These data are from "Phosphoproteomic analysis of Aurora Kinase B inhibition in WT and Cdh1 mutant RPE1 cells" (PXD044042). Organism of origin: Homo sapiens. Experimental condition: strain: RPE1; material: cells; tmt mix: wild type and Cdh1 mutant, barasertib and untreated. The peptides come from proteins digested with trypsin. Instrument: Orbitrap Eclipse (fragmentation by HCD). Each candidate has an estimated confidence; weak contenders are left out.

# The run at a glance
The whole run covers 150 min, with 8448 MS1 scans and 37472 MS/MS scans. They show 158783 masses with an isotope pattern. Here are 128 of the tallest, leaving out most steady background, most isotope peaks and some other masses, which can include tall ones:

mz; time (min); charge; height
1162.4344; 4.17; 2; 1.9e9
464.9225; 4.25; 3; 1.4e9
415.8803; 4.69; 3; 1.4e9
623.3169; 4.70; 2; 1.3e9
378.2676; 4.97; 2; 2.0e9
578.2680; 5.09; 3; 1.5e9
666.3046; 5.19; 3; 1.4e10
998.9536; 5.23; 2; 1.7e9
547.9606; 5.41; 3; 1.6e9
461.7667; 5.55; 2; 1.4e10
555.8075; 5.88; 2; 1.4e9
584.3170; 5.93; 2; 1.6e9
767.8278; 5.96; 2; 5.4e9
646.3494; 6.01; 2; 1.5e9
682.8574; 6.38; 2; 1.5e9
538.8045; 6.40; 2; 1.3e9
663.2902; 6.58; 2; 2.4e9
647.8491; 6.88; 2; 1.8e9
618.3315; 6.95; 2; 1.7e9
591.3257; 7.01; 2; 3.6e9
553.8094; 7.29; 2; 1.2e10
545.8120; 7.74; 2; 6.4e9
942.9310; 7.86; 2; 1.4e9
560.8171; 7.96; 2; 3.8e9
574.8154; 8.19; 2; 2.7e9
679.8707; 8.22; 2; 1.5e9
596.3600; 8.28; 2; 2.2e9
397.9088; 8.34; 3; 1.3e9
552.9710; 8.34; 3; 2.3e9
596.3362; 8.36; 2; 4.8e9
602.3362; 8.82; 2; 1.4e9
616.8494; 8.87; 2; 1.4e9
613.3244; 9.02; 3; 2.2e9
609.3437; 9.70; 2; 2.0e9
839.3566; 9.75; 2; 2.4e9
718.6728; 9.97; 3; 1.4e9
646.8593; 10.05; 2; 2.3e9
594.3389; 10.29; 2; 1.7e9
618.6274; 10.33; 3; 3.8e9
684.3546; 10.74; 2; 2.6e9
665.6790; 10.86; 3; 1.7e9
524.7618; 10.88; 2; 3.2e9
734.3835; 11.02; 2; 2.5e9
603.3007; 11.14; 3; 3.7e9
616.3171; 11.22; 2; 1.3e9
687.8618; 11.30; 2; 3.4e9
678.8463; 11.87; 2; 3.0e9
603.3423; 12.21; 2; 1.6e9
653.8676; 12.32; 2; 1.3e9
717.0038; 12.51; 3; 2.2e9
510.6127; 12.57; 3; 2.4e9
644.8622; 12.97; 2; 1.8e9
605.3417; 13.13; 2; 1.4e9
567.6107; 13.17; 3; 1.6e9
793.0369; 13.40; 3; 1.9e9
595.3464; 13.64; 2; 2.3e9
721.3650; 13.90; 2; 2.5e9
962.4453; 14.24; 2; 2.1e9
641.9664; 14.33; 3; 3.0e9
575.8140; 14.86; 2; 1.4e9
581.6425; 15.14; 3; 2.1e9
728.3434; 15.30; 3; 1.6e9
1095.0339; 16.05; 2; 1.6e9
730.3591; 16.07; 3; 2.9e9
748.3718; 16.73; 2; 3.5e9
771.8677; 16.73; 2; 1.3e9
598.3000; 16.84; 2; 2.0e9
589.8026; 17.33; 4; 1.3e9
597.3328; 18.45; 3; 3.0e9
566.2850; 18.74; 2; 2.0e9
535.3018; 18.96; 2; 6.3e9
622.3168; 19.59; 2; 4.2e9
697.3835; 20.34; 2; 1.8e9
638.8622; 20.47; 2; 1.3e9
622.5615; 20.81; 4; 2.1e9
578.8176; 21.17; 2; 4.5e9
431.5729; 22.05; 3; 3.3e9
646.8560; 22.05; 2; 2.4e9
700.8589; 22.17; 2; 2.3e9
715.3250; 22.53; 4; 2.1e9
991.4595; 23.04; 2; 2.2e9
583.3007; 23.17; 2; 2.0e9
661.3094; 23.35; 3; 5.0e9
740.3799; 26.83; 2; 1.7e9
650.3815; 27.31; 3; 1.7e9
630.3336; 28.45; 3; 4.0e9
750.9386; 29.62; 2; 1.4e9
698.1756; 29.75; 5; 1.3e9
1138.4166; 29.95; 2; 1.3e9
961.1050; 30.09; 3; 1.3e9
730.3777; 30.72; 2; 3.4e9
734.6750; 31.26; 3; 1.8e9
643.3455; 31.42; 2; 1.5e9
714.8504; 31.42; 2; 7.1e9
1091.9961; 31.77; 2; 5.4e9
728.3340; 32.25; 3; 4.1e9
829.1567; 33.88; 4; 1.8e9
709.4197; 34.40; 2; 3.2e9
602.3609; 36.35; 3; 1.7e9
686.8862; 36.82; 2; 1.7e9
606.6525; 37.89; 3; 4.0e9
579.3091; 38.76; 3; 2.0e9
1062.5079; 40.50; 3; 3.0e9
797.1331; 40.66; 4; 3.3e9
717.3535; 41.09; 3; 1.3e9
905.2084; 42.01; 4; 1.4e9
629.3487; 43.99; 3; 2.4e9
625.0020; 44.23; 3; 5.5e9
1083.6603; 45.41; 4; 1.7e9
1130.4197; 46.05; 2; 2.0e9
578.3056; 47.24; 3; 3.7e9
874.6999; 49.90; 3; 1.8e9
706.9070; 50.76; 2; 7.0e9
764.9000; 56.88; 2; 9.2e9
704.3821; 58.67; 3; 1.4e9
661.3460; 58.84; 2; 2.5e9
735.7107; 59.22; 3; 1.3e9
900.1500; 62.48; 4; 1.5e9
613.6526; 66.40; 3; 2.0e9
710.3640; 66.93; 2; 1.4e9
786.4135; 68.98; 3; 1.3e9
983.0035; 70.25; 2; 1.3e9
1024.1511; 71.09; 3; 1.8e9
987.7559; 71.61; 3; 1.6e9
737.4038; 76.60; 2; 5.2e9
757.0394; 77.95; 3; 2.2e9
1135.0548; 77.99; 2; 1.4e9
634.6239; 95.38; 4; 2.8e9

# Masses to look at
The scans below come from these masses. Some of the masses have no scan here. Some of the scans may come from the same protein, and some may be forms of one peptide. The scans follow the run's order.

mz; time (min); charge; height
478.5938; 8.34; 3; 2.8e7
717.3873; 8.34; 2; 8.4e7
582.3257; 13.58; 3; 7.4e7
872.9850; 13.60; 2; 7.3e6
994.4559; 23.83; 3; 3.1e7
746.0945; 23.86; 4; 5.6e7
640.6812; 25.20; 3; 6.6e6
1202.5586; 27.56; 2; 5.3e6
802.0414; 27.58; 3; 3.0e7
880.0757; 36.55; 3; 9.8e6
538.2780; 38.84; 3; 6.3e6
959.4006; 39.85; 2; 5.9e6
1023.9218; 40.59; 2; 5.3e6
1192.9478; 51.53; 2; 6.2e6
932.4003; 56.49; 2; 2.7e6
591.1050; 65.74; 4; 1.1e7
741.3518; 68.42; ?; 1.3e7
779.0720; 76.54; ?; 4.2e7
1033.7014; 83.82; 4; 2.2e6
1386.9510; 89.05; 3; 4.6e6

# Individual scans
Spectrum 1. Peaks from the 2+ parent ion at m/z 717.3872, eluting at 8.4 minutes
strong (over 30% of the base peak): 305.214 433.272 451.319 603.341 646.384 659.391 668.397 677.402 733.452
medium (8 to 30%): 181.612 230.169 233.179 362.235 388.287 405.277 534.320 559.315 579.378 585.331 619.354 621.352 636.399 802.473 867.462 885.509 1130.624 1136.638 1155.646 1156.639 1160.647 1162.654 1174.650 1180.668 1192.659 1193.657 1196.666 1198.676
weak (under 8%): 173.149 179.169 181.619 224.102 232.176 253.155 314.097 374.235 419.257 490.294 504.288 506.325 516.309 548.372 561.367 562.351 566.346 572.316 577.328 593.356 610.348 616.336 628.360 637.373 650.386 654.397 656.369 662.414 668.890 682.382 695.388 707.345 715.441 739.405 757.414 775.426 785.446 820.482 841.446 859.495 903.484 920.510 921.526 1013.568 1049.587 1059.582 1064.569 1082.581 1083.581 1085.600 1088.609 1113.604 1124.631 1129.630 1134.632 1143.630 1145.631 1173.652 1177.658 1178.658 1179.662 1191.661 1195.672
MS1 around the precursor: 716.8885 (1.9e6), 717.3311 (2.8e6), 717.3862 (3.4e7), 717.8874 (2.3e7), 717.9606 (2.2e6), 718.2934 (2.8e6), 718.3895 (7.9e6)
Ions assigned: 305.21 is cleaved tag, 362.24 is b1, 405.28 is a2, 433.27 is b2, 451.32 is y1, 506.33 is a3, 516.31 is b3-H2O, 534.32 is b3, 561.37 is y2-H2O, 562.35 is y2-NH3, 579.38 is y2, 603.34 is b4-H3PO4, 636.40 is y3, 668.40 is p-H3PO4(2+), 715.44 is y4-H2O, 733.45 is y4, 757.41 is b6-H3PO4, 802.47 is y5-H3PO4
Leading candidate: (tmtpro)-GATS(ph)PGQK(tmtpro)
How sure: 0.98
Source protein: WD repeat-containing protein 43 (WDR43, Q15061)

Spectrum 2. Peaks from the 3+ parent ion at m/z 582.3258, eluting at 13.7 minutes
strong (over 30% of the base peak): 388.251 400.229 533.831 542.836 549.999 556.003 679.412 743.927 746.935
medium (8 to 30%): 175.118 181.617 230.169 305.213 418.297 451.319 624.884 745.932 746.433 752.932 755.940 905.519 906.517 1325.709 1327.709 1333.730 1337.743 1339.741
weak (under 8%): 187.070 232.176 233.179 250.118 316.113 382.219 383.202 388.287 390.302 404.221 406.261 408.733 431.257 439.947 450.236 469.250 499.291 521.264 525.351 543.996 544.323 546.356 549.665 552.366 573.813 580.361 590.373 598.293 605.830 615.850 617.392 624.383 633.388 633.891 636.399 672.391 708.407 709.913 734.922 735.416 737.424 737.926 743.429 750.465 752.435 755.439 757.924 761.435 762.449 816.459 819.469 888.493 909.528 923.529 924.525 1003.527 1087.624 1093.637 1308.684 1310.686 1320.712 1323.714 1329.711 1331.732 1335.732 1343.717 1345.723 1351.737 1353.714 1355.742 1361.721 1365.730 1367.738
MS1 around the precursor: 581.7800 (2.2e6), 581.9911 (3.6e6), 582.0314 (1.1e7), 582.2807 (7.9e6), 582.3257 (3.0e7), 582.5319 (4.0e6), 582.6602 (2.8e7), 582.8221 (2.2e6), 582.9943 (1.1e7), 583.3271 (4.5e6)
Ions assigned: 175.12 is y1, 305.21 is cleaved tag, 382.22 is y3-H2O, 383.20 is y3-NH3, 390.30 is a1, 400.23 is y3, 418.30 is b1, 469.25 is y4-H3PO4, 525.35 is b4(2+), 546.36 is b2, 549.67 is p-H3PO4(3+), 598.29 is y5-H3PO4, 617.39 is b3, 624.38 is b6-H3PO4(2+), 1345.72 is b6
Leading candidate: (tmtpro)-LQAK(tmtpro)ES(ph)PQR
How sure: 0.90
Source protein: WD repeat-containing protein 43 (WDR43, Q15061)

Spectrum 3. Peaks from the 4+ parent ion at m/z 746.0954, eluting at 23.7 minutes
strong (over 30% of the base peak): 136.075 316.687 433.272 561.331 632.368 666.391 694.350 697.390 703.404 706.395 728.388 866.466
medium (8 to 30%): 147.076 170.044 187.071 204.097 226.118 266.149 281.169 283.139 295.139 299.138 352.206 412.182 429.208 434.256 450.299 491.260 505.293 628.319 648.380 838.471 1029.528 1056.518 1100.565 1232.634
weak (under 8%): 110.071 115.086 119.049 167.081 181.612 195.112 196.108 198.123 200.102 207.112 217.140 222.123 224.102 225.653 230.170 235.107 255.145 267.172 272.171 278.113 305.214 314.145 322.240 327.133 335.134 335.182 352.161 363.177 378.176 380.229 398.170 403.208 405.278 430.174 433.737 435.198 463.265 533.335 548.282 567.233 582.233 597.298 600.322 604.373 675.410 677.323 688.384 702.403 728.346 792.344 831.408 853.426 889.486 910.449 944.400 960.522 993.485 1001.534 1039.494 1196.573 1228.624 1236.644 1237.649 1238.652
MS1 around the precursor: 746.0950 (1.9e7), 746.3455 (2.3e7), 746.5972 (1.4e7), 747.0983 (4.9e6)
Ions assigned: 110.07 is imm. H, 136.08 is imm. Y, 147.08 is y1, 187.07 is y2-NH3, 195.11 is internal PP, 198.12 is internal PQ-CO, 200.10 is internal QA, 204.10 is y2, 207.11 is internal AY-CO, 226.12 is internal PQ, 235.11 is internal AY, 266.15 is internal PPA, 283.14 is internal PQG, 299.14 is internal YY-CO, 305.21 is cleaved tag, 314.15 is y3-H2O, 327.13 is internal YY, 363.18 is internal PQH, 398.17 is internal AYY, 403.21 is internal HPPA, 405.28 is a1, 412.18 is y4-NH3, 429.21 is y4, 430.17 is internal PQGM(ox), 433.27 is b1, 491.26 is internal PPAPQ, 533.34 is a2, 548.28 is internal PPAPQG, 561.33 is b2, 597.30 is y6, 604.37 is a3, 628.32 is internal PQHPPA, 632.37 is b3, 675.41 is a4, 677.32 is y7-NH3, 694.35 is y7, 703.40 is b4, 831.41 is y8, 838.47 is a5, 866.47 is b5, 1001.53 is a6, 1029.53 is b6, 1039.49 is y10-NH3, 1056.52 is y10, 1100.57 is b7, 1196.57 is y12-CH4SO, 1228.62 is b8
Leading candidate: (tmtpro)-QQAAYYAQTS(ph)PQGM(ox)PQHPPAPQGQ
How sure: 0.85
Competing matches: (tmtpro)-QQAAYYAQT(ph)SPQGM(ox)PQHPPAPQGQ, probability 0.15
These differ only in where the modification sits.
Source protein: Far upstream element-binding protein 1 (FUBP1, Q96AE4)

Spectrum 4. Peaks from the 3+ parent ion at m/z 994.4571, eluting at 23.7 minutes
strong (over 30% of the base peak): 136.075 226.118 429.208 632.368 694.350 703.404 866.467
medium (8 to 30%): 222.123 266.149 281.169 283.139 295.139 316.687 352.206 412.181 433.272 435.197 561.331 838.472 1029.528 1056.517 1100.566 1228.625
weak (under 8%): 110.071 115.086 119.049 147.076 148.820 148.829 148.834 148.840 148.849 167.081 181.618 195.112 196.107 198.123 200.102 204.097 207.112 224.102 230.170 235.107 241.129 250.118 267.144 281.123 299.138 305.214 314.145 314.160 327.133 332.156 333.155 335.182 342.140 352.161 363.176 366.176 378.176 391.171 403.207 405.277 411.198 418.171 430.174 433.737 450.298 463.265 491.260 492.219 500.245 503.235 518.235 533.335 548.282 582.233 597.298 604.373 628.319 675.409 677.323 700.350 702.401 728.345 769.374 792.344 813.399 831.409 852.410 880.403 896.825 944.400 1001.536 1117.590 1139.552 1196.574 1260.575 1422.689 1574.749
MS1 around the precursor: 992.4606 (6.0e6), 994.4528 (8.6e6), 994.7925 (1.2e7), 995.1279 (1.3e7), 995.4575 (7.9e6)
Same neutral mass as scan 3, at another charge and at about the same time. Shared peaks include that scan's b8, y1, y2, y4, y6, y7, y8 and y10.
Ions assigned: 110.07 is imm. H, 136.08 is imm. Y, 147.08 is y1, 195.11 is internal PP, 198.12 is internal PQ-CO, 200.10 is internal QA, 204.10 is y2, 207.11 is internal AY-CO, 226.12 is internal PQ, 235.11 is internal AY, 266.15 is internal PPA, 283.14 is internal PQG, 299.14 is internal YY-CO, 305.21 is cleaved tag, 314.15 is y3-H2O, 327.13 is internal YY, 332.16 is y3, 363.18 is internal PQH, 403.21 is internal HPPA, 405.28 is a1, 411.20 is y4-H2O, 412.18 is y4-NH3, 429.21 is y4, 430.17 is internal PQGM(ox), 433.27 is b1, 491.26 is internal PPAPQ, 500.25 is y5, 533.34 is a2, 548.28 is internal PPAPQG, 561.33 is b2, 597.30 is y6, 604.37 is a3, 628.32 is internal PQHPPA, 632.37 is b3, 675.41 is a4, 677.32 is y7-NH3, 694.35 is y7, 703.40 is b4, 831.41 is y8, 838.47 is a5, 866.47 is b5, 1001.54 is a6, 1029.53 is b6, 1056.52 is y10, 1100.57 is b7, 1139.55 is y11-CH4SO, 1196.57 is y12-CH4SO, 1228.63 is b8, 1260.58 is y12
Leading candidate: (tmtpro)-QQAAYYAQTS(ph)PQGM(ox)PQHPPAPQGQ
How sure: 0.85
Competing matches: (tmtpro)-QQAAYYAQT(ph)SPQGM(ox)PQHPPAPQGQ, probability 0.10
These differ only in where the modification sits.
Source protein: Far upstream element-binding protein 1 (FUBP1, Q96AE4)

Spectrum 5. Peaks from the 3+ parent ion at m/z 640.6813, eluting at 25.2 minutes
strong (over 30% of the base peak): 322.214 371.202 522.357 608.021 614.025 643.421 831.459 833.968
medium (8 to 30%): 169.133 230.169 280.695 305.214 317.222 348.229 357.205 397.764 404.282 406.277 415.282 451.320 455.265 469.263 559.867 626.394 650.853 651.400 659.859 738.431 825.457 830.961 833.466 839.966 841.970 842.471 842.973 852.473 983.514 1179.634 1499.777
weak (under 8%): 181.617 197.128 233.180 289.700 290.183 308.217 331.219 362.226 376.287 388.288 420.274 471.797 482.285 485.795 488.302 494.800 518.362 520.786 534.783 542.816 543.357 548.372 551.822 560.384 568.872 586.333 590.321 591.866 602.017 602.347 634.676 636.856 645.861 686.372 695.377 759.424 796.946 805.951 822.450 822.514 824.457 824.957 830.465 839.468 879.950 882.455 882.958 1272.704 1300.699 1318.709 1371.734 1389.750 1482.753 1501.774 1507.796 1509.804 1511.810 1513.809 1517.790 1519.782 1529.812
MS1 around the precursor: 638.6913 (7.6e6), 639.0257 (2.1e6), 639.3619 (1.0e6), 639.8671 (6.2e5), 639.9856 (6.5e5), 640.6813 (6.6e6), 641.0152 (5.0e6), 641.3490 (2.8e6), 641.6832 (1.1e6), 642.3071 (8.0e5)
Ions assigned: 169.13 is internal PV-CO, 197.13 is internal PV, 280.70 is b2(2+), 305.21 is cleaved tag, 322.21 is b3-H3PO4(2+), 371.20 is b3(2+), 376.29 is a1, 404.28 is b1, 420.27 is b5-H3PO4(2+), 451.32 is y1, 469.26 is b5(2+), 485.80 is b6-H3PO4(2+), 522.36 is y2, 534.78 is b6(2+), 542.82 is b7-H3PO4(2+), 543.36 is b2-NH3, 560.38 is b2, 586.33 is b8-H3PO4(2+), 590.32 is y8(2+), 608.02 is p-H3PO4(3+), 634.68 is p-H2O(3+), 643.42 is b3-H3PO4, 650.85 is b9-H3PO4(2+), 651.40 is y3, 686.37 is b10-H3PO4(2+), 738.43 is y4, 852.47 is y5, 983.51 is y6, 1179.63 is y8, 1300.70 is b9-H3PO4, 1371.73 is b10-H3PO4
Leading candidate: (tmtpro)-VRT(ph)PVMNSEAK(tmtpro)
How sure: 0.99
Source protein: WD repeat-containing protein 43 (WDR43, Q15061)

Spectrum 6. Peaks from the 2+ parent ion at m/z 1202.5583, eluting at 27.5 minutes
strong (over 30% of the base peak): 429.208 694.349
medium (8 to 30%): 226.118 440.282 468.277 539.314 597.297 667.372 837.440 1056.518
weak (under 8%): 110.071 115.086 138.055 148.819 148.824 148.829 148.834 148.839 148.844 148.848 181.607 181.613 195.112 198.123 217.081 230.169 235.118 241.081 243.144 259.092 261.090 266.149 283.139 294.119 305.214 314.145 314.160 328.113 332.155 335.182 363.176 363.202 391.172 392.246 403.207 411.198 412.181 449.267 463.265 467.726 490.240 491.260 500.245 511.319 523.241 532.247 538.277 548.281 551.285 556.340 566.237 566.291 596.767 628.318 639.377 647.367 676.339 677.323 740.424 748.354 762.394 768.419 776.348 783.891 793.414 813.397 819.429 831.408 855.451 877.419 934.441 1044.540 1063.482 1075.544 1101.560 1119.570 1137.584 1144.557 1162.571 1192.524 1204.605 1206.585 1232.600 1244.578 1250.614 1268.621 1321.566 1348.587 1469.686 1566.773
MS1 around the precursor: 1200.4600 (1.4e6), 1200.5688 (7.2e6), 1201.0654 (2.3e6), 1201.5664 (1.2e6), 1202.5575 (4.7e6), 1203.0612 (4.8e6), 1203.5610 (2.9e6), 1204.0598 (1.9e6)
Relative to scan 4, the neutral mass is about 577.25 Da lighter. Recurring here: that scan's y3, y4, y5, y6, y7, y8 and y10.
Ions assigned: 110.07 is imm. H, 195.11 is internal PP, 198.12 is internal PQ-CO, 226.12 is internal PQ, 235.12 is internal HP, 266.15 is internal PPA, 283.14 is internal PQG, 305.21 is cleaved tag, 314.15 is y3-H2O, 332.16 is y3, 363.18 is internal PQH, 363.20 is internal PPAP, 403.21 is internal HPPA, 411.20 is y4-H2O, 412.18 is y4-NH3, 429.21 is y4, 440.28 is a1, 468.28 is b1, 491.26 is internal PPAPQ, 500.25 is y5, 511.32 is a2, 539.31 is b2, 548.28 is internal PPAPQG, 597.30 is y6, 628.32 is internal PQHPPA, 639.38 is a3, 667.37 is b3, 677.32 is y7-NH3, 694.35 is y7, 740.42 is a4, 768.42 is b4, 831.41 is y8, 837.44 is b5-H3PO4, 1056.52 is y10, 1119.57 is b8-H3PO4, 1244.58 is y12, 1250.61 is b9-H3PO4, 1348.59 is b9, 1469.69 is y14
Leading candidate: (tmtpro)-YAQTS(ph)PQGMPQHPPAPQGQ
How sure: 0.99
Source protein: Far upstream element-binding protein 1 (FUBP1, Q96AE4)

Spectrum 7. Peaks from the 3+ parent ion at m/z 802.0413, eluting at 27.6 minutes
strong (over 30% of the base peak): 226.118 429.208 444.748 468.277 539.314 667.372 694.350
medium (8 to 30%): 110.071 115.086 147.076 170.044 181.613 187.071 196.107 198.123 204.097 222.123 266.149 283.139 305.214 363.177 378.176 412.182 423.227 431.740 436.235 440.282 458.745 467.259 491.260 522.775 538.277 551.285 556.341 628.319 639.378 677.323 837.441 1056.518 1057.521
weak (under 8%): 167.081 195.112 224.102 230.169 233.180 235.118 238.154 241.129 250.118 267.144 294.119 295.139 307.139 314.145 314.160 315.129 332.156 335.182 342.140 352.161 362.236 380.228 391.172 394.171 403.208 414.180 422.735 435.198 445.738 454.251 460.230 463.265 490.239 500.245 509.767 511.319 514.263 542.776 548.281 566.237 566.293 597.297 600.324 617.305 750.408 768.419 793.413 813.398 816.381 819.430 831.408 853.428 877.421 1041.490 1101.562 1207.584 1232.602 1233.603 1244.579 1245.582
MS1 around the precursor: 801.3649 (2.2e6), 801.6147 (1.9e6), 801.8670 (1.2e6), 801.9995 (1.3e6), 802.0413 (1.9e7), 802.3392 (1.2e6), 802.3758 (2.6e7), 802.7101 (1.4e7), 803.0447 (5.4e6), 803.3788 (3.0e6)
The same neutral mass as scan 6, at another charge and at about the same time. Recurring here: scan 6's y3, y4, y5, y6, y7, y8, y10 and y12.
Ions assigned: 110.07 is imm. H, 147.08 is y1, 187.07 is y2-NH3, 195.11 is internal PP, 198.12 is internal PQ-CO, 204.10 is y2, 226.12 is internal PQ, 235.12 is internal HP, 266.15 is internal PPA, 283.14 is internal PQG, 305.21 is cleaved tag, 314.15 is y3-H2O, 315.13 is y3-NH3, 332.16 is y3, 363.18 is internal PQH, 403.21 is internal HPPA, 412.18 is y4-NH3, 414.18 is internal PQGM, 429.21 is y4, 440.28 is a1, 460.23 is internal PQHP, 468.28 is b1, 491.26 is internal PPAPQ, 500.25 is y5, 511.32 is a2, 539.31 is b2, 548.28 is internal PPAPQG, 597.30 is y6, 628.32 is internal PQHPPA, 639.38 is a3, 667.37 is b3, 677.32 is y7-NH3, 694.35 is y7, 750.41 is b4-H2O, 768.42 is b4, 831.41 is y8, 837.44 is b5-H3PO4, 1056.52 is y10, 1057.52 is y10 iso1, 1244.58 is y12, 1245.58 is y12 iso1
Leading candidate: (tmtpro)-YAQTS(ph)PQGMPQHPPAPQGQ
How sure: 0.99
Source protein: Far upstream element-binding protein 1 (FUBP1, Q96AE4)

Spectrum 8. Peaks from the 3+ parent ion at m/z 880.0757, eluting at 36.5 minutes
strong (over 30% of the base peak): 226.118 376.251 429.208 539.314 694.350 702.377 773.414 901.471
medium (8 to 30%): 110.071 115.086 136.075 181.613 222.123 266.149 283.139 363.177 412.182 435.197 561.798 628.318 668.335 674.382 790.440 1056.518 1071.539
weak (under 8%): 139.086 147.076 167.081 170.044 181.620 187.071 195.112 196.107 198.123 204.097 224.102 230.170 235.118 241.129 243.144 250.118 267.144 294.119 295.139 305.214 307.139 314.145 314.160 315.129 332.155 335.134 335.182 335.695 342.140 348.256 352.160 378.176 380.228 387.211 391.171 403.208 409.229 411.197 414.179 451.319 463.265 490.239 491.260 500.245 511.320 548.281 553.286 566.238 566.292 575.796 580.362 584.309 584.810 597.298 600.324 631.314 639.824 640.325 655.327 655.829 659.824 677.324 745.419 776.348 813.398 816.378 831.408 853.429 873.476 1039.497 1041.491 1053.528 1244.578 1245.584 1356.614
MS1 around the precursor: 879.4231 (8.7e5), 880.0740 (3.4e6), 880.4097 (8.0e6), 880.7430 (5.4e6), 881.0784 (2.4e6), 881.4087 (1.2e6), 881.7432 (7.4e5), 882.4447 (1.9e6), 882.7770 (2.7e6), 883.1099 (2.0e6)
Compared with scan 7, this peptide measures about 234.10 Da heavier. Recurring here: scan 7's y3, y4, y5, y6, y7, y8, y10 and y12. Moved by the same mass: scan 7's b1 to 702.38 (b3 here), b2 to 773.41 (b4 here), b3 to 901.47 (b5 here).
Ions assigned: 110.07 is imm. H, 136.08 is imm. Y, 147.08 is y1, 187.07 is y2-NH3, 195.11 is internal PP, 198.12 is internal PQ-CO, 204.10 is y2, 226.12 is internal PQ, 235.12 is internal HP, 266.15 is internal PPA, 283.14 is internal PQG, 305.21 is cleaved tag, 314.15 is y3-H2O, 315.13 is y3-NH3, 332.16 is y3, 348.26 is a1, 363.18 is internal PQH, 376.25 is b1, 403.21 is internal HPPA, 411.20 is y4-H2O, 412.18 is y4-NH3, 414.18 is internal PQGM, 429.21 is y4, 491.26 is internal PPAPQ, 500.25 is y5, 511.32 is a2, 539.31 is b2, 548.28 is internal PPAPQG, 597.30 is y6, 628.32 is internal PQHPPA, 674.38 is a3, 677.32 is y7-NH3, 694.35 is y7, 702.38 is b3, 745.42 is a4, 773.41 is b4, 831.41 is y8, 873.48 is a5, 901.47 is b5, 1039.50 is y10-NH3, 1056.52 is y10, 1071.54 is b7-H3PO4, 1244.58 is y12, 1245.58 is y12 iso1
Leading candidate: (tmtpro)-AYYAQTS(ph)PQGMPQHPPAPQGQ
How sure: 0.90
Competing matches: (tmtpro)-AYYAQT(ph)SPQGMPQHPPAPQGQ, probability 0.10
These differ only in where the modification sits.
Source protein: Far upstream element-binding protein 1 (FUBP1, Q96AE4)

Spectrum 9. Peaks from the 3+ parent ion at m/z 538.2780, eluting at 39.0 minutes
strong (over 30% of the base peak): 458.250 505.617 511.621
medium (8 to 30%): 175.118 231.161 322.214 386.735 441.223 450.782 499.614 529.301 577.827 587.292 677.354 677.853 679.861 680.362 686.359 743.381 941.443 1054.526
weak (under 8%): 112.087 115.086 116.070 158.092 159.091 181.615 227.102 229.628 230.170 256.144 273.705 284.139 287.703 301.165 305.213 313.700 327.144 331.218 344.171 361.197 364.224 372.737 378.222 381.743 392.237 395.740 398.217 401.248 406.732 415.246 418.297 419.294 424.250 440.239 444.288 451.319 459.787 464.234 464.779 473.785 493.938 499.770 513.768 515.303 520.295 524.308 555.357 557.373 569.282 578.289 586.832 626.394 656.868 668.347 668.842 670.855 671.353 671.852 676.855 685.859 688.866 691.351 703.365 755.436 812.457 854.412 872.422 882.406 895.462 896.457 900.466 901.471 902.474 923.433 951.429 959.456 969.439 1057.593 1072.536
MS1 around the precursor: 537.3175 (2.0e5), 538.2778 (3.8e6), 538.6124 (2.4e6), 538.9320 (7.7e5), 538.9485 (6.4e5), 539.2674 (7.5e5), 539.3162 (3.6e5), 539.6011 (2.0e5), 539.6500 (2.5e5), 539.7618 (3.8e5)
Ions assigned: 112.09 is imm. R-NH3, 158.09 is y1-NH3, 159.09 is imm. W, 175.12 is y1, 227.10 is internal EP, 229.63 is y3(2+), 231.16 is b1(2+), 256.14 is internal PW-CO, 284.14 is internal PW, 287.70 is b2(2+), 305.21 is cleaved tag, 322.21 is b3-H3PO4(2+), 344.17 is y2-NH3, 361.20 is y2, 386.74 is b4-H3PO4(2+), 415.25 is b5-H3PO4(2+), 440.24 is y3-H2O, 441.22 is y3-NH3, 458.25 is y3, 464.23 is b5(2+), 464.78 is b6-H3PO4(2+), 505.62 is p-H3PO4(3+), 513.77 is b6(2+), 529.30 is b7-H3PO4(2+), 557.37 is b2-NH3, 569.28 is y4-H2O, 577.83 is b8-H3PO4(2+), 578.29 is b7(2+), 587.29 is y4, 668.35 is y5-H2O, 686.36 is y5, 743.38 is y6, 854.41 is y7-H2O, 872.42 is y7, 941.44 is y8-H3PO4, 1054.53 is y9-H3PO4, 1057.59 is b7-H3PO4
Leading candidate: (tmtpro)-RLS(ph)EGVEPWR
How sure: 0.99
Source protein: Histone acetyltransferase KAT6A (KAT6A, Q92794)

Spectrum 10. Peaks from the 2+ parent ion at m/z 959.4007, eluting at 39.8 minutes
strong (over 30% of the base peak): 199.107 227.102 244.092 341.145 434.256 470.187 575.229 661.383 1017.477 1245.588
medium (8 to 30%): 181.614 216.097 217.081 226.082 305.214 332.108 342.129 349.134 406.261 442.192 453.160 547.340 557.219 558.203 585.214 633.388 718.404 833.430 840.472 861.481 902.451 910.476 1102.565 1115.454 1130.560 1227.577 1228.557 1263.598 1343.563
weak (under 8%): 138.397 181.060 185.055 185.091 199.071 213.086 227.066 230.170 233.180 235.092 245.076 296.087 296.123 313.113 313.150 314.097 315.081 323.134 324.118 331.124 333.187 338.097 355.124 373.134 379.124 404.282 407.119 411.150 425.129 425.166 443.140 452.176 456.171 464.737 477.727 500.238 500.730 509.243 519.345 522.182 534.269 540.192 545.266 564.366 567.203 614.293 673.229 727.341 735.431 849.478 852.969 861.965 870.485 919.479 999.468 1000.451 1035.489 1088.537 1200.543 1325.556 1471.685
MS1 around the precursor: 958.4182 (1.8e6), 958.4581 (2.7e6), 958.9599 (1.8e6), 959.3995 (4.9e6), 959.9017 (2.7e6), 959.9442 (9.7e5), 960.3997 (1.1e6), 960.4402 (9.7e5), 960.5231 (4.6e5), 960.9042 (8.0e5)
Ions assigned: 185.09 is internal DP-CO, 199.11 is internal PE-CO, 213.09 is internal DP, 216.10 is internal EN-CO, 217.08 is y2-H2O, 226.08 is internal EN-H2O, 227.10 is internal PE, 235.09 is y2, 244.09 is internal EN, 305.21 is cleaved tag, 323.13 is internal PEN-H2O, 324.12 is internal DPE-H2O, 331.12 is y3-H2O, 332.11 is y3-NH3, 341.15 is internal PEN, 342.13 is internal DPE, 349.13 is y3, 355.12 is internal ENE-H2O, 373.13 is internal ENE, 406.26 is a1, 434.26 is b1, 456.17 is internal DPEN, 470.19 is internal PENE, 519.35 is a2, 547.34 is b2, 557.22 is y5-H2O, 558.20 is y5-NH3, 575.23 is y5, 633.39 is a3, 661.38 is b3, 673.23 is y6-NH3, 718.40 is b4, 833.43 is b5, 902.45 is b6-H3PO4, 1017.48 is b7-H3PO4, 1115.45 is b7, 1130.56 is b8-H3PO4, 1245.59 is b9-H3PO4, 1325.56 is b9-H2O, 1343.56 is b9, 1471.69 is b11-H3PO4
Leading candidate: (tmtpro)-ELNGDS(ph)DLDPENES
How sure: 0.99
Source protein: WD repeat-containing protein 43 (WDR43, Q15061)

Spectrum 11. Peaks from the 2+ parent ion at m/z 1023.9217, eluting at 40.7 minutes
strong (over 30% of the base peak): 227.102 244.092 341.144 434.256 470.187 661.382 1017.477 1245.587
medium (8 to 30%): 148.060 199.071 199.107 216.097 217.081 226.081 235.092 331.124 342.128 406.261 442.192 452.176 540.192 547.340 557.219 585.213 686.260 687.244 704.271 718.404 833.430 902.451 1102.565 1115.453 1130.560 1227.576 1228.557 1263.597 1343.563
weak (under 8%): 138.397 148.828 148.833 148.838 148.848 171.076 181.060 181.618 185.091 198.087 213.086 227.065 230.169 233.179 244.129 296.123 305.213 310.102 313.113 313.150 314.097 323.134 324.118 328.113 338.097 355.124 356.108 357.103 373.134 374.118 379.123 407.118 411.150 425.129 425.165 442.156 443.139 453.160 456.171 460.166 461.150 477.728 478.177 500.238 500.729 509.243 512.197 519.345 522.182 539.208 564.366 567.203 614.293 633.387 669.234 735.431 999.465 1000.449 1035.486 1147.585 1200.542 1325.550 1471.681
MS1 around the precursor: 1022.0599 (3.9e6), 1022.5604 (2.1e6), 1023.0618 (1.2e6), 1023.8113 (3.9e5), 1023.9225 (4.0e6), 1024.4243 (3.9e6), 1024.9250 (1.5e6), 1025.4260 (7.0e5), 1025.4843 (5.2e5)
Relative to scan 10, this peptide measures about 129.04 Da heavier. Shared peaks include that scan's b1, b2, b3, b4, b5, b7 and b9. Moved by the same mass: that scan's y3 to 478.18 (y4 here), y5 to 704.27 (y6 here).
Ions assigned: 148.06 is y1, 185.09 is internal DP-CO, 199.11 is internal PE-CO, 213.09 is internal DP, 216.10 is internal EN-CO, 217.08 is y2-H2O, 226.08 is internal EN-H2O, 227.10 is internal PE, 235.09 is y2, 244.09 is internal EN, 305.21 is cleaved tag, 313.11 is internal NES-H2O, 323.13 is internal PEN-H2O, 324.12 is internal DPE-H2O, 331.12 is internal NES, 341.14 is internal PEN, 342.13 is internal DPE, 355.12 is internal ENE-H2O, 373.13 is internal ENE, 406.26 is a1, 434.26 is b1, 456.17 is internal DPEN, 460.17 is y4-H2O, 461.15 is y4-NH3, 470.19 is internal PENE, 478.18 is y4, 519.35 is a2, 547.34 is b2, 557.22 is internal PENES, 633.39 is a3, 661.38 is b3, 686.26 is y6-H2O, 687.24 is y6-NH3, 704.27 is y6, 718.40 is b4, 833.43 is b5, 902.45 is b6-H3PO4, 1017.48 is b7-H3PO4, 1115.45 is b7, 1130.56 is b8-H3PO4, 1245.59 is b9-H3PO4, 1325.55 is b9-H2O, 1343.56 is b9, 1471.68 is b11-H3PO4
Leading candidate: (tmtpro)-ELNGDS(ph)DLDPENESE
How sure: 0.99
Source protein: WD repeat-containing protein 43 (WDR43, Q15061)

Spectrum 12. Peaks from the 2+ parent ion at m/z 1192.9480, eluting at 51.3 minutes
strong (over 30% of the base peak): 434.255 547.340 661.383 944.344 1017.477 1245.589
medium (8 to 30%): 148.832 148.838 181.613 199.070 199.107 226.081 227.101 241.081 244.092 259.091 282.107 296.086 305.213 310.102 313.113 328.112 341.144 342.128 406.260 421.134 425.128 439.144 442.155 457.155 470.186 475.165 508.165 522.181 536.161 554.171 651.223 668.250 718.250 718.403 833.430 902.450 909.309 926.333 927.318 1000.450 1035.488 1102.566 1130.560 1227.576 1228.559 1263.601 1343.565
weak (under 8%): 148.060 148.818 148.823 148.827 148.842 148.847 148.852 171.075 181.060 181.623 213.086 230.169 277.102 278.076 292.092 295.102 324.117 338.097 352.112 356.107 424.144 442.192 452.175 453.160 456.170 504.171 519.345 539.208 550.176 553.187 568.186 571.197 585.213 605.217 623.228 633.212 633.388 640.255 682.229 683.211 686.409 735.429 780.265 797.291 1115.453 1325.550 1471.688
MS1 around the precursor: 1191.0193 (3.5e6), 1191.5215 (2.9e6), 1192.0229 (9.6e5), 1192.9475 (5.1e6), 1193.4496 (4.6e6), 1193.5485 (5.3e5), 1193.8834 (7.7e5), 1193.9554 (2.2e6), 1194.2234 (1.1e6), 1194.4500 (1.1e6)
Compared with scan 11, this peptide measures about 338.05 Da heavier. The peaks in common include that scan's b1, b2, b3, b4, b5, b7, b9 and y1.
Ions assigned: 148.06 is y1, 199.11 is internal PE-CO, 213.09 is internal DP, 226.08 is internal EN-H2O, 227.10 is internal PE, 244.09 is internal EN, 259.09 is y2-H2O, 277.10 is y2, 305.21 is cleaved tag, 324.12 is internal DPE-H2O, 341.14 is internal PEN, 342.13 is internal DPE, 406.26 is a1, 434.26 is b1, 456.17 is internal DPEN, 470.19 is internal PENE, 475.17 is y4-H3PO4, 519.35 is a2, 547.34 is b2, 633.39 is a3, 661.38 is b3, 718.25 is y6-H3PO4, 718.40 is b4, 833.43 is b5, 902.45 is b6-H3PO4, 944.34 is y8-H3PO4, 1017.48 is b7-H3PO4, 1115.45 is b7, 1130.56 is b8-H3PO4, 1245.59 is b9-H3PO4, 1325.55 is b9-H2O, 1343.57 is b9, 1471.69 is b11-H3PO4
Leading candidate: (tmtpro)-ELNGDS(ph)DLDPENES(ph)EEE
How sure: 0.99
Source protein: WD repeat-containing protein 43 (WDR43, Q15061)

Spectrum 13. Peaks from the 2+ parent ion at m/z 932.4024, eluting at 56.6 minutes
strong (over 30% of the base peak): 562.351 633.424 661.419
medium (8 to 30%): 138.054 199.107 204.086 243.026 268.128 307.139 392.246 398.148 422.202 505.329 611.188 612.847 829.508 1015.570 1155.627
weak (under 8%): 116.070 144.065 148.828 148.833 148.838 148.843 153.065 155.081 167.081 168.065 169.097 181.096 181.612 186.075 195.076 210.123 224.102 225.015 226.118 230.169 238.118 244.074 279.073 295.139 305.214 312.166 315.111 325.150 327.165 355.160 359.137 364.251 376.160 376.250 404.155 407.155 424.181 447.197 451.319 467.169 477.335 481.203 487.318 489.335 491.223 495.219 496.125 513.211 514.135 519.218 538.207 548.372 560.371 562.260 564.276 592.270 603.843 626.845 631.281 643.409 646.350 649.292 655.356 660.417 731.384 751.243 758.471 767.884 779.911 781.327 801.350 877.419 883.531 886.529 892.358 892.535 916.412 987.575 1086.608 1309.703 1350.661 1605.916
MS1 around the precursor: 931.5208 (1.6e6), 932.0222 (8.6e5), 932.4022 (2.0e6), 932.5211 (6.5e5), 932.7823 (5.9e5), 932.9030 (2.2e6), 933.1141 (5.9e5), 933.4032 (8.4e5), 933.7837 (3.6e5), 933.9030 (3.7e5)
Ions assigned: 116.07 is y1, 155.08 is internal PG, 169.10 is internal PA, 199.11 is y2-H3PO4, 226.12 is internal PAG, 279.07 is y2-H2O, 305.21 is cleaved tag, 315.11 is internal PGC(cam), 355.16 is internal PAGE, 359.14 is y3-H3PO4, 364.25 is a1, 392.25 is b1, 477.34 is a2, 487.32 is b2-H2O, 496.13 is y4-H2O, 505.33 is b2, 513.21 is y5-H3PO4, 514.14 is y4, 562.35 is b3, 611.19 is y5, 633.42 is a4, 643.41 is b4-H2O, 661.42 is b4, 751.24 is y7-H3PO4, 758.47 is b5, 829.51 is b6, 886.53 is b7, 987.58 is a8, 1015.57 is b8, 1086.61 is b9, 1155.63 is b10-H3PO4, 1309.70 is b12-H3PO4, 1350.66 is b11
Leading candidate: (tmtpro)-SLGVPAGEAS(ph)PGC(cam)T(ph)P
How sure: 0.99
Source protein: Copine-7 (CPNE7, Q9UBL6)

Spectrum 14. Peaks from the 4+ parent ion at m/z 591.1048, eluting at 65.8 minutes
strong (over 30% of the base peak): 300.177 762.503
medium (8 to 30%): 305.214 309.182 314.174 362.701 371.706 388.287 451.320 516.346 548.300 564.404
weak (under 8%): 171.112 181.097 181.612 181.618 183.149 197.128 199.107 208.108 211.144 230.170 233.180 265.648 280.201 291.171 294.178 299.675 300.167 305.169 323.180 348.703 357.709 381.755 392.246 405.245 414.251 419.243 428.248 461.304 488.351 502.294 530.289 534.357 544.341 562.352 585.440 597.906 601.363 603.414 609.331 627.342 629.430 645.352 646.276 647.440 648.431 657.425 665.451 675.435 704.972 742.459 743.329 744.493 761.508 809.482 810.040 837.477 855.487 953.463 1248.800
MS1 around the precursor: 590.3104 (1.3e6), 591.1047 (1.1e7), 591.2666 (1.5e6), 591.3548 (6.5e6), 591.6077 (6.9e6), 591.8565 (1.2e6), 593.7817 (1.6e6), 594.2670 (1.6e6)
Ions assigned: 305.21 is cleaved tag, 381.76 is y4(2+), 392.25 is b1, 451.32 is y1, 548.30 is b3-H3PO4, 564.40 is y2, 597.91 is y5(2+), 645.35 is b4-H3PO4, 646.28 is b3, 647.44 is y3-H2O, 648.43 is y6(2+), 665.45 is y3, 704.97 is y7(2+), 743.33 is b4, 744.49 is y4-H2O, 761.51 is y8(2+), 762.50 is y4, 810.04 is y9(2+), 855.49 is b6-H3PO4, 953.46 is b6
Leading candidate: (tmtpro)-SSS(ph)PPILTK(tmtpro)PTLK(tmtpro)
How sure: 0.70
Competing matches: (tmtpro)-SS(ph)SPPILTK(tmtpro)PTLK(tmtpro), probability 0.30
These differ only in where the modification sits.
Source protein: Histone acetyltransferase KAT6A (KAT6A, Q92794)

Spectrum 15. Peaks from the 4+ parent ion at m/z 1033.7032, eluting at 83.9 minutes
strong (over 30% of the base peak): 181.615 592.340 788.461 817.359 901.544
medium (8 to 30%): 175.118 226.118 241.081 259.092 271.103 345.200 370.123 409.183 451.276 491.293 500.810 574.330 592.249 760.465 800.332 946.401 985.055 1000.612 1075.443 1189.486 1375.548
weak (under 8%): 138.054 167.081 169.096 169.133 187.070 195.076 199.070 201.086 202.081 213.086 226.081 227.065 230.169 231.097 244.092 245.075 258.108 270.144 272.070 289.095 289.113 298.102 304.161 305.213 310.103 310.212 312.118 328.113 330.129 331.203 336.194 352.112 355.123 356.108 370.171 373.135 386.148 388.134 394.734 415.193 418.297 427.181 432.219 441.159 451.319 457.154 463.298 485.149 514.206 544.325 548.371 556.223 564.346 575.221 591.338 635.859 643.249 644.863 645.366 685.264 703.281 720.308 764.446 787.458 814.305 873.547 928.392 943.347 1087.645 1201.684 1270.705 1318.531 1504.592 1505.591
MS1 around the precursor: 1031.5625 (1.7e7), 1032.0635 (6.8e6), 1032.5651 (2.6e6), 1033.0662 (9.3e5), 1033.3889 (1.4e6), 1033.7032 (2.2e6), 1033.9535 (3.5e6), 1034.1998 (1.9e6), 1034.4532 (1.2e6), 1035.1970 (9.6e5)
Ions assigned: 175.12 is y1, 187.07 is internal EG, 201.09 is internal EA, 202.08 is internal SN, 226.08 is internal EN-H2O, 226.12 is internal PQ, 231.10 is internal EE-CO, 241.08 is internal EE-H2O, 244.09 is internal EN, 258.11 is internal QE, 259.09 is internal EE, 271.10 is internal SNS-H2O, 289.10 is internal QC(cam), 289.11 is internal SNS, 304.16 is y2, 305.21 is cleaved tag, 310.21 is internal PVI, 312.12 is internal EEA-H2O, 330.13 is internal EEA, 355.12 is internal ENE-H2O, 370.12 is internal EEE-H2O, 373.14 is internal ENE, 386.15 is internal PQC(cam), 388.13 is internal EEE, 409.18 is y6(2+), 415.19 is y3-NH3, 432.22 is y3, 463.30 is a1, 491.29 is b1, 514.21 is internal PQC(cam)Q, 564.35 is a2, 574.33 is b2-H2O, 575.22 is y4-NH3, 592.25 is y4, 592.34 is b2, 643.25 is internal PQC(cam)QE, 703.28 is y5-NH3, 720.31 is y5, 760.47 is a4, 788.46 is b4, 800.33 is y6-NH3, 817.36 is y6, 873.55 is a5, 901.54 is b5, 928.39 is y7-H2O, 946.40 is y7, 1000.61 is b6, 1075.44 is y8, 1087.65 is b7, 1189.49 is y9, 1201.68 is b8, 1270.71 is b9-H2O, 1318.53 is y10, 1375.55 is y11, 1504.59 is y12, 1505.59 is y12 iso1
Leading candidate: (tmtpro)-WTPVIVSNSVVS(ph)EEEEEEAEEGENEEPQC(cam)QER
How sure: 0.60
Competing matches: (tmtpro)-WTPVIVSNS(ph)VVSEEEEEEAEEGENEEPQC(cam)QER, probability 0.40
These differ only in where the modification sits.
Source protein: Histone acetyltransferase KAT6A (KAT6A, Q92794)

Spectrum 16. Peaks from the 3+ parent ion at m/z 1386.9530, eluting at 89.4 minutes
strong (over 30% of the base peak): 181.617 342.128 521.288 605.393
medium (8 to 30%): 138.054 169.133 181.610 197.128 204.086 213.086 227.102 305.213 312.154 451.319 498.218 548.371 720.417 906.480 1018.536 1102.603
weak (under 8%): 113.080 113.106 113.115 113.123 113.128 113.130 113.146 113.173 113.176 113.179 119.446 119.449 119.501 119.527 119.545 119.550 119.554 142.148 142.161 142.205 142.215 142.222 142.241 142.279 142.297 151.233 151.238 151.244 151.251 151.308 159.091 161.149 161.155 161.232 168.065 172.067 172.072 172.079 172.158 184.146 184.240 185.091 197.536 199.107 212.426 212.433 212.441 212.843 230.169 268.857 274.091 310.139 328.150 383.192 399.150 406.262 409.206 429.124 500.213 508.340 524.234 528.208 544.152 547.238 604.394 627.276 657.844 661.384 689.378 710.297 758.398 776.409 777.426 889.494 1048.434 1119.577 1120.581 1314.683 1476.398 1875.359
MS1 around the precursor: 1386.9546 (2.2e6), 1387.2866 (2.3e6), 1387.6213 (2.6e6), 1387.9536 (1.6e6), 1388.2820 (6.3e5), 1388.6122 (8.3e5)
Ions assigned: 159.09 is imm. W, 305.21 is cleaved tag, 310.14 is internal PDP, 312.15 is internal VPD, 342.13 is internal PED, 383.19 is internal PVDA, 399.15 is internal DADP, 406.26 is b1, 409.21 is internal VPDP, 451.32 is y1, 498.22 is internal PVDAD, 508.34 is y2, 521.29 is b2, 524.23 is internal PDPVD, 528.21 is internal PEDW, 605.39 is y3, 627.28 is internal PEDWV, 657.84 is y10(2+), 661.38 is a4, 689.38 is b4, 720.42 is y4, 758.40 is b5-H2O, 776.41 is b5, 889.49 is b6, 906.48 is y6, 1018.54 is b7, 1102.60 is y8, 1119.58 is b8, 1120.58 is b8 iso1, 1314.68 is y10
Leading candidate: (tmtpro)-TDPASLETGQDS(ph)EDDSGEPEDWVPDPVDADPGK(tmtpro)
How sure: 0.45
Competing matches: (tmtpro)-TDPASLETGQDSEDDS(ph)GEPEDWVPDPVDADPGK(tmtpro), probability 0.40
These differ only in where the modification sits.
Source protein: Anaphase-promoting complex subunit 2 (ANAPC2, Q9UJX6)

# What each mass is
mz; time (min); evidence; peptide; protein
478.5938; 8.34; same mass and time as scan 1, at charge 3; (tmtpro)-GATS(ph)PGQK(tmtpro); WDR43
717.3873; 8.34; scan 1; (tmtpro)-GATS(ph)PGQK(tmtpro); WDR43
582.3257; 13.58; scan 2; (tmtpro)-LQAK(tmtpro)ES(ph)PQR; WDR43
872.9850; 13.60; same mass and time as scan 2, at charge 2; (tmtpro)-LQAK(tmtpro)ES(ph)PQR; WDR43
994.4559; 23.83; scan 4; (tmtpro)-QQAAYYAQTS(ph)PQGM(ox)PQHPPAPQGQ (site uncertain); FUBP1
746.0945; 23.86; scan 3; (tmtpro)-QQAAYYAQTS(ph)PQGM(ox)PQHPPAPQGQ (site uncertain); FUBP1
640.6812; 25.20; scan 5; (tmtpro)-VRT(ph)PVMNSEAK(tmtpro); WDR43
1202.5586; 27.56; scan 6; (tmtpro)-YAQTS(ph)PQGMPQHPPAPQGQ; FUBP1
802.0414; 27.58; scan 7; (tmtpro)-YAQTS(ph)PQGMPQHPPAPQGQ; FUBP1
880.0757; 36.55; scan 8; (tmtpro)-AYYAQTS(ph)PQGMPQHPPAPQGQ (site uncertain); FUBP1
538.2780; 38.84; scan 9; (tmtpro)-RLS(ph)EGVEPWR; KAT6A
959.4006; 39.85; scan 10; (tmtpro)-ELNGDS(ph)DLDPENES; WDR43
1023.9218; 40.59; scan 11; (tmtpro)-ELNGDS(ph)DLDPENESE; WDR43
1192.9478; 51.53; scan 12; (tmtpro)-ELNGDS(ph)DLDPENES(ph)EEE; WDR43
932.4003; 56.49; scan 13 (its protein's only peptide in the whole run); (tmtpro)-SLGVPAGEAS(ph)PGC(cam)T(ph)P; CPNE7 (rests on one peptide)
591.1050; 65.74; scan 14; (tmtpro)-SSS(ph)PPILTK(tmtpro)PTLK(tmtpro) (site uncertain); KAT6A
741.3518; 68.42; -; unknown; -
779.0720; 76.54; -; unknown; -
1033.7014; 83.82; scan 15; (tmtpro)-WTPVIVSNSVVS(ph)EEEEEEAEEGENEEPQC(cam)QER (site uncertain); KAT6A
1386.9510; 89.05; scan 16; (tmtpro)-TDPASLETGQDS(ph)EDDSGEPEDWVPDPVDADPGK(tmtpro) (site uncertain); ANAPC2

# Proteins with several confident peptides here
- Scans 1, 2, 5, 10, 11 and 12: 6 peptides of WD repeat-containing protein 43 (WDR43, Q15061). These scans cover residues 72-80, 392-402, 587-594 and 661-677 of its 677 residues.
- Scans 3, 4, 6, 7 and 8: 3 peptides of Far upstream element-binding protein 1 (FUBP1, Q96AE4). These scans cover residues 621-644 of its 644 residues.
- Scans 9, 14 and 15: 3 peptides of Histone acetyltransferase KAT6A (KAT6A, Q92794). These scans cover residues 776-807, 939-948 and 999-1011 of its 2004 residues.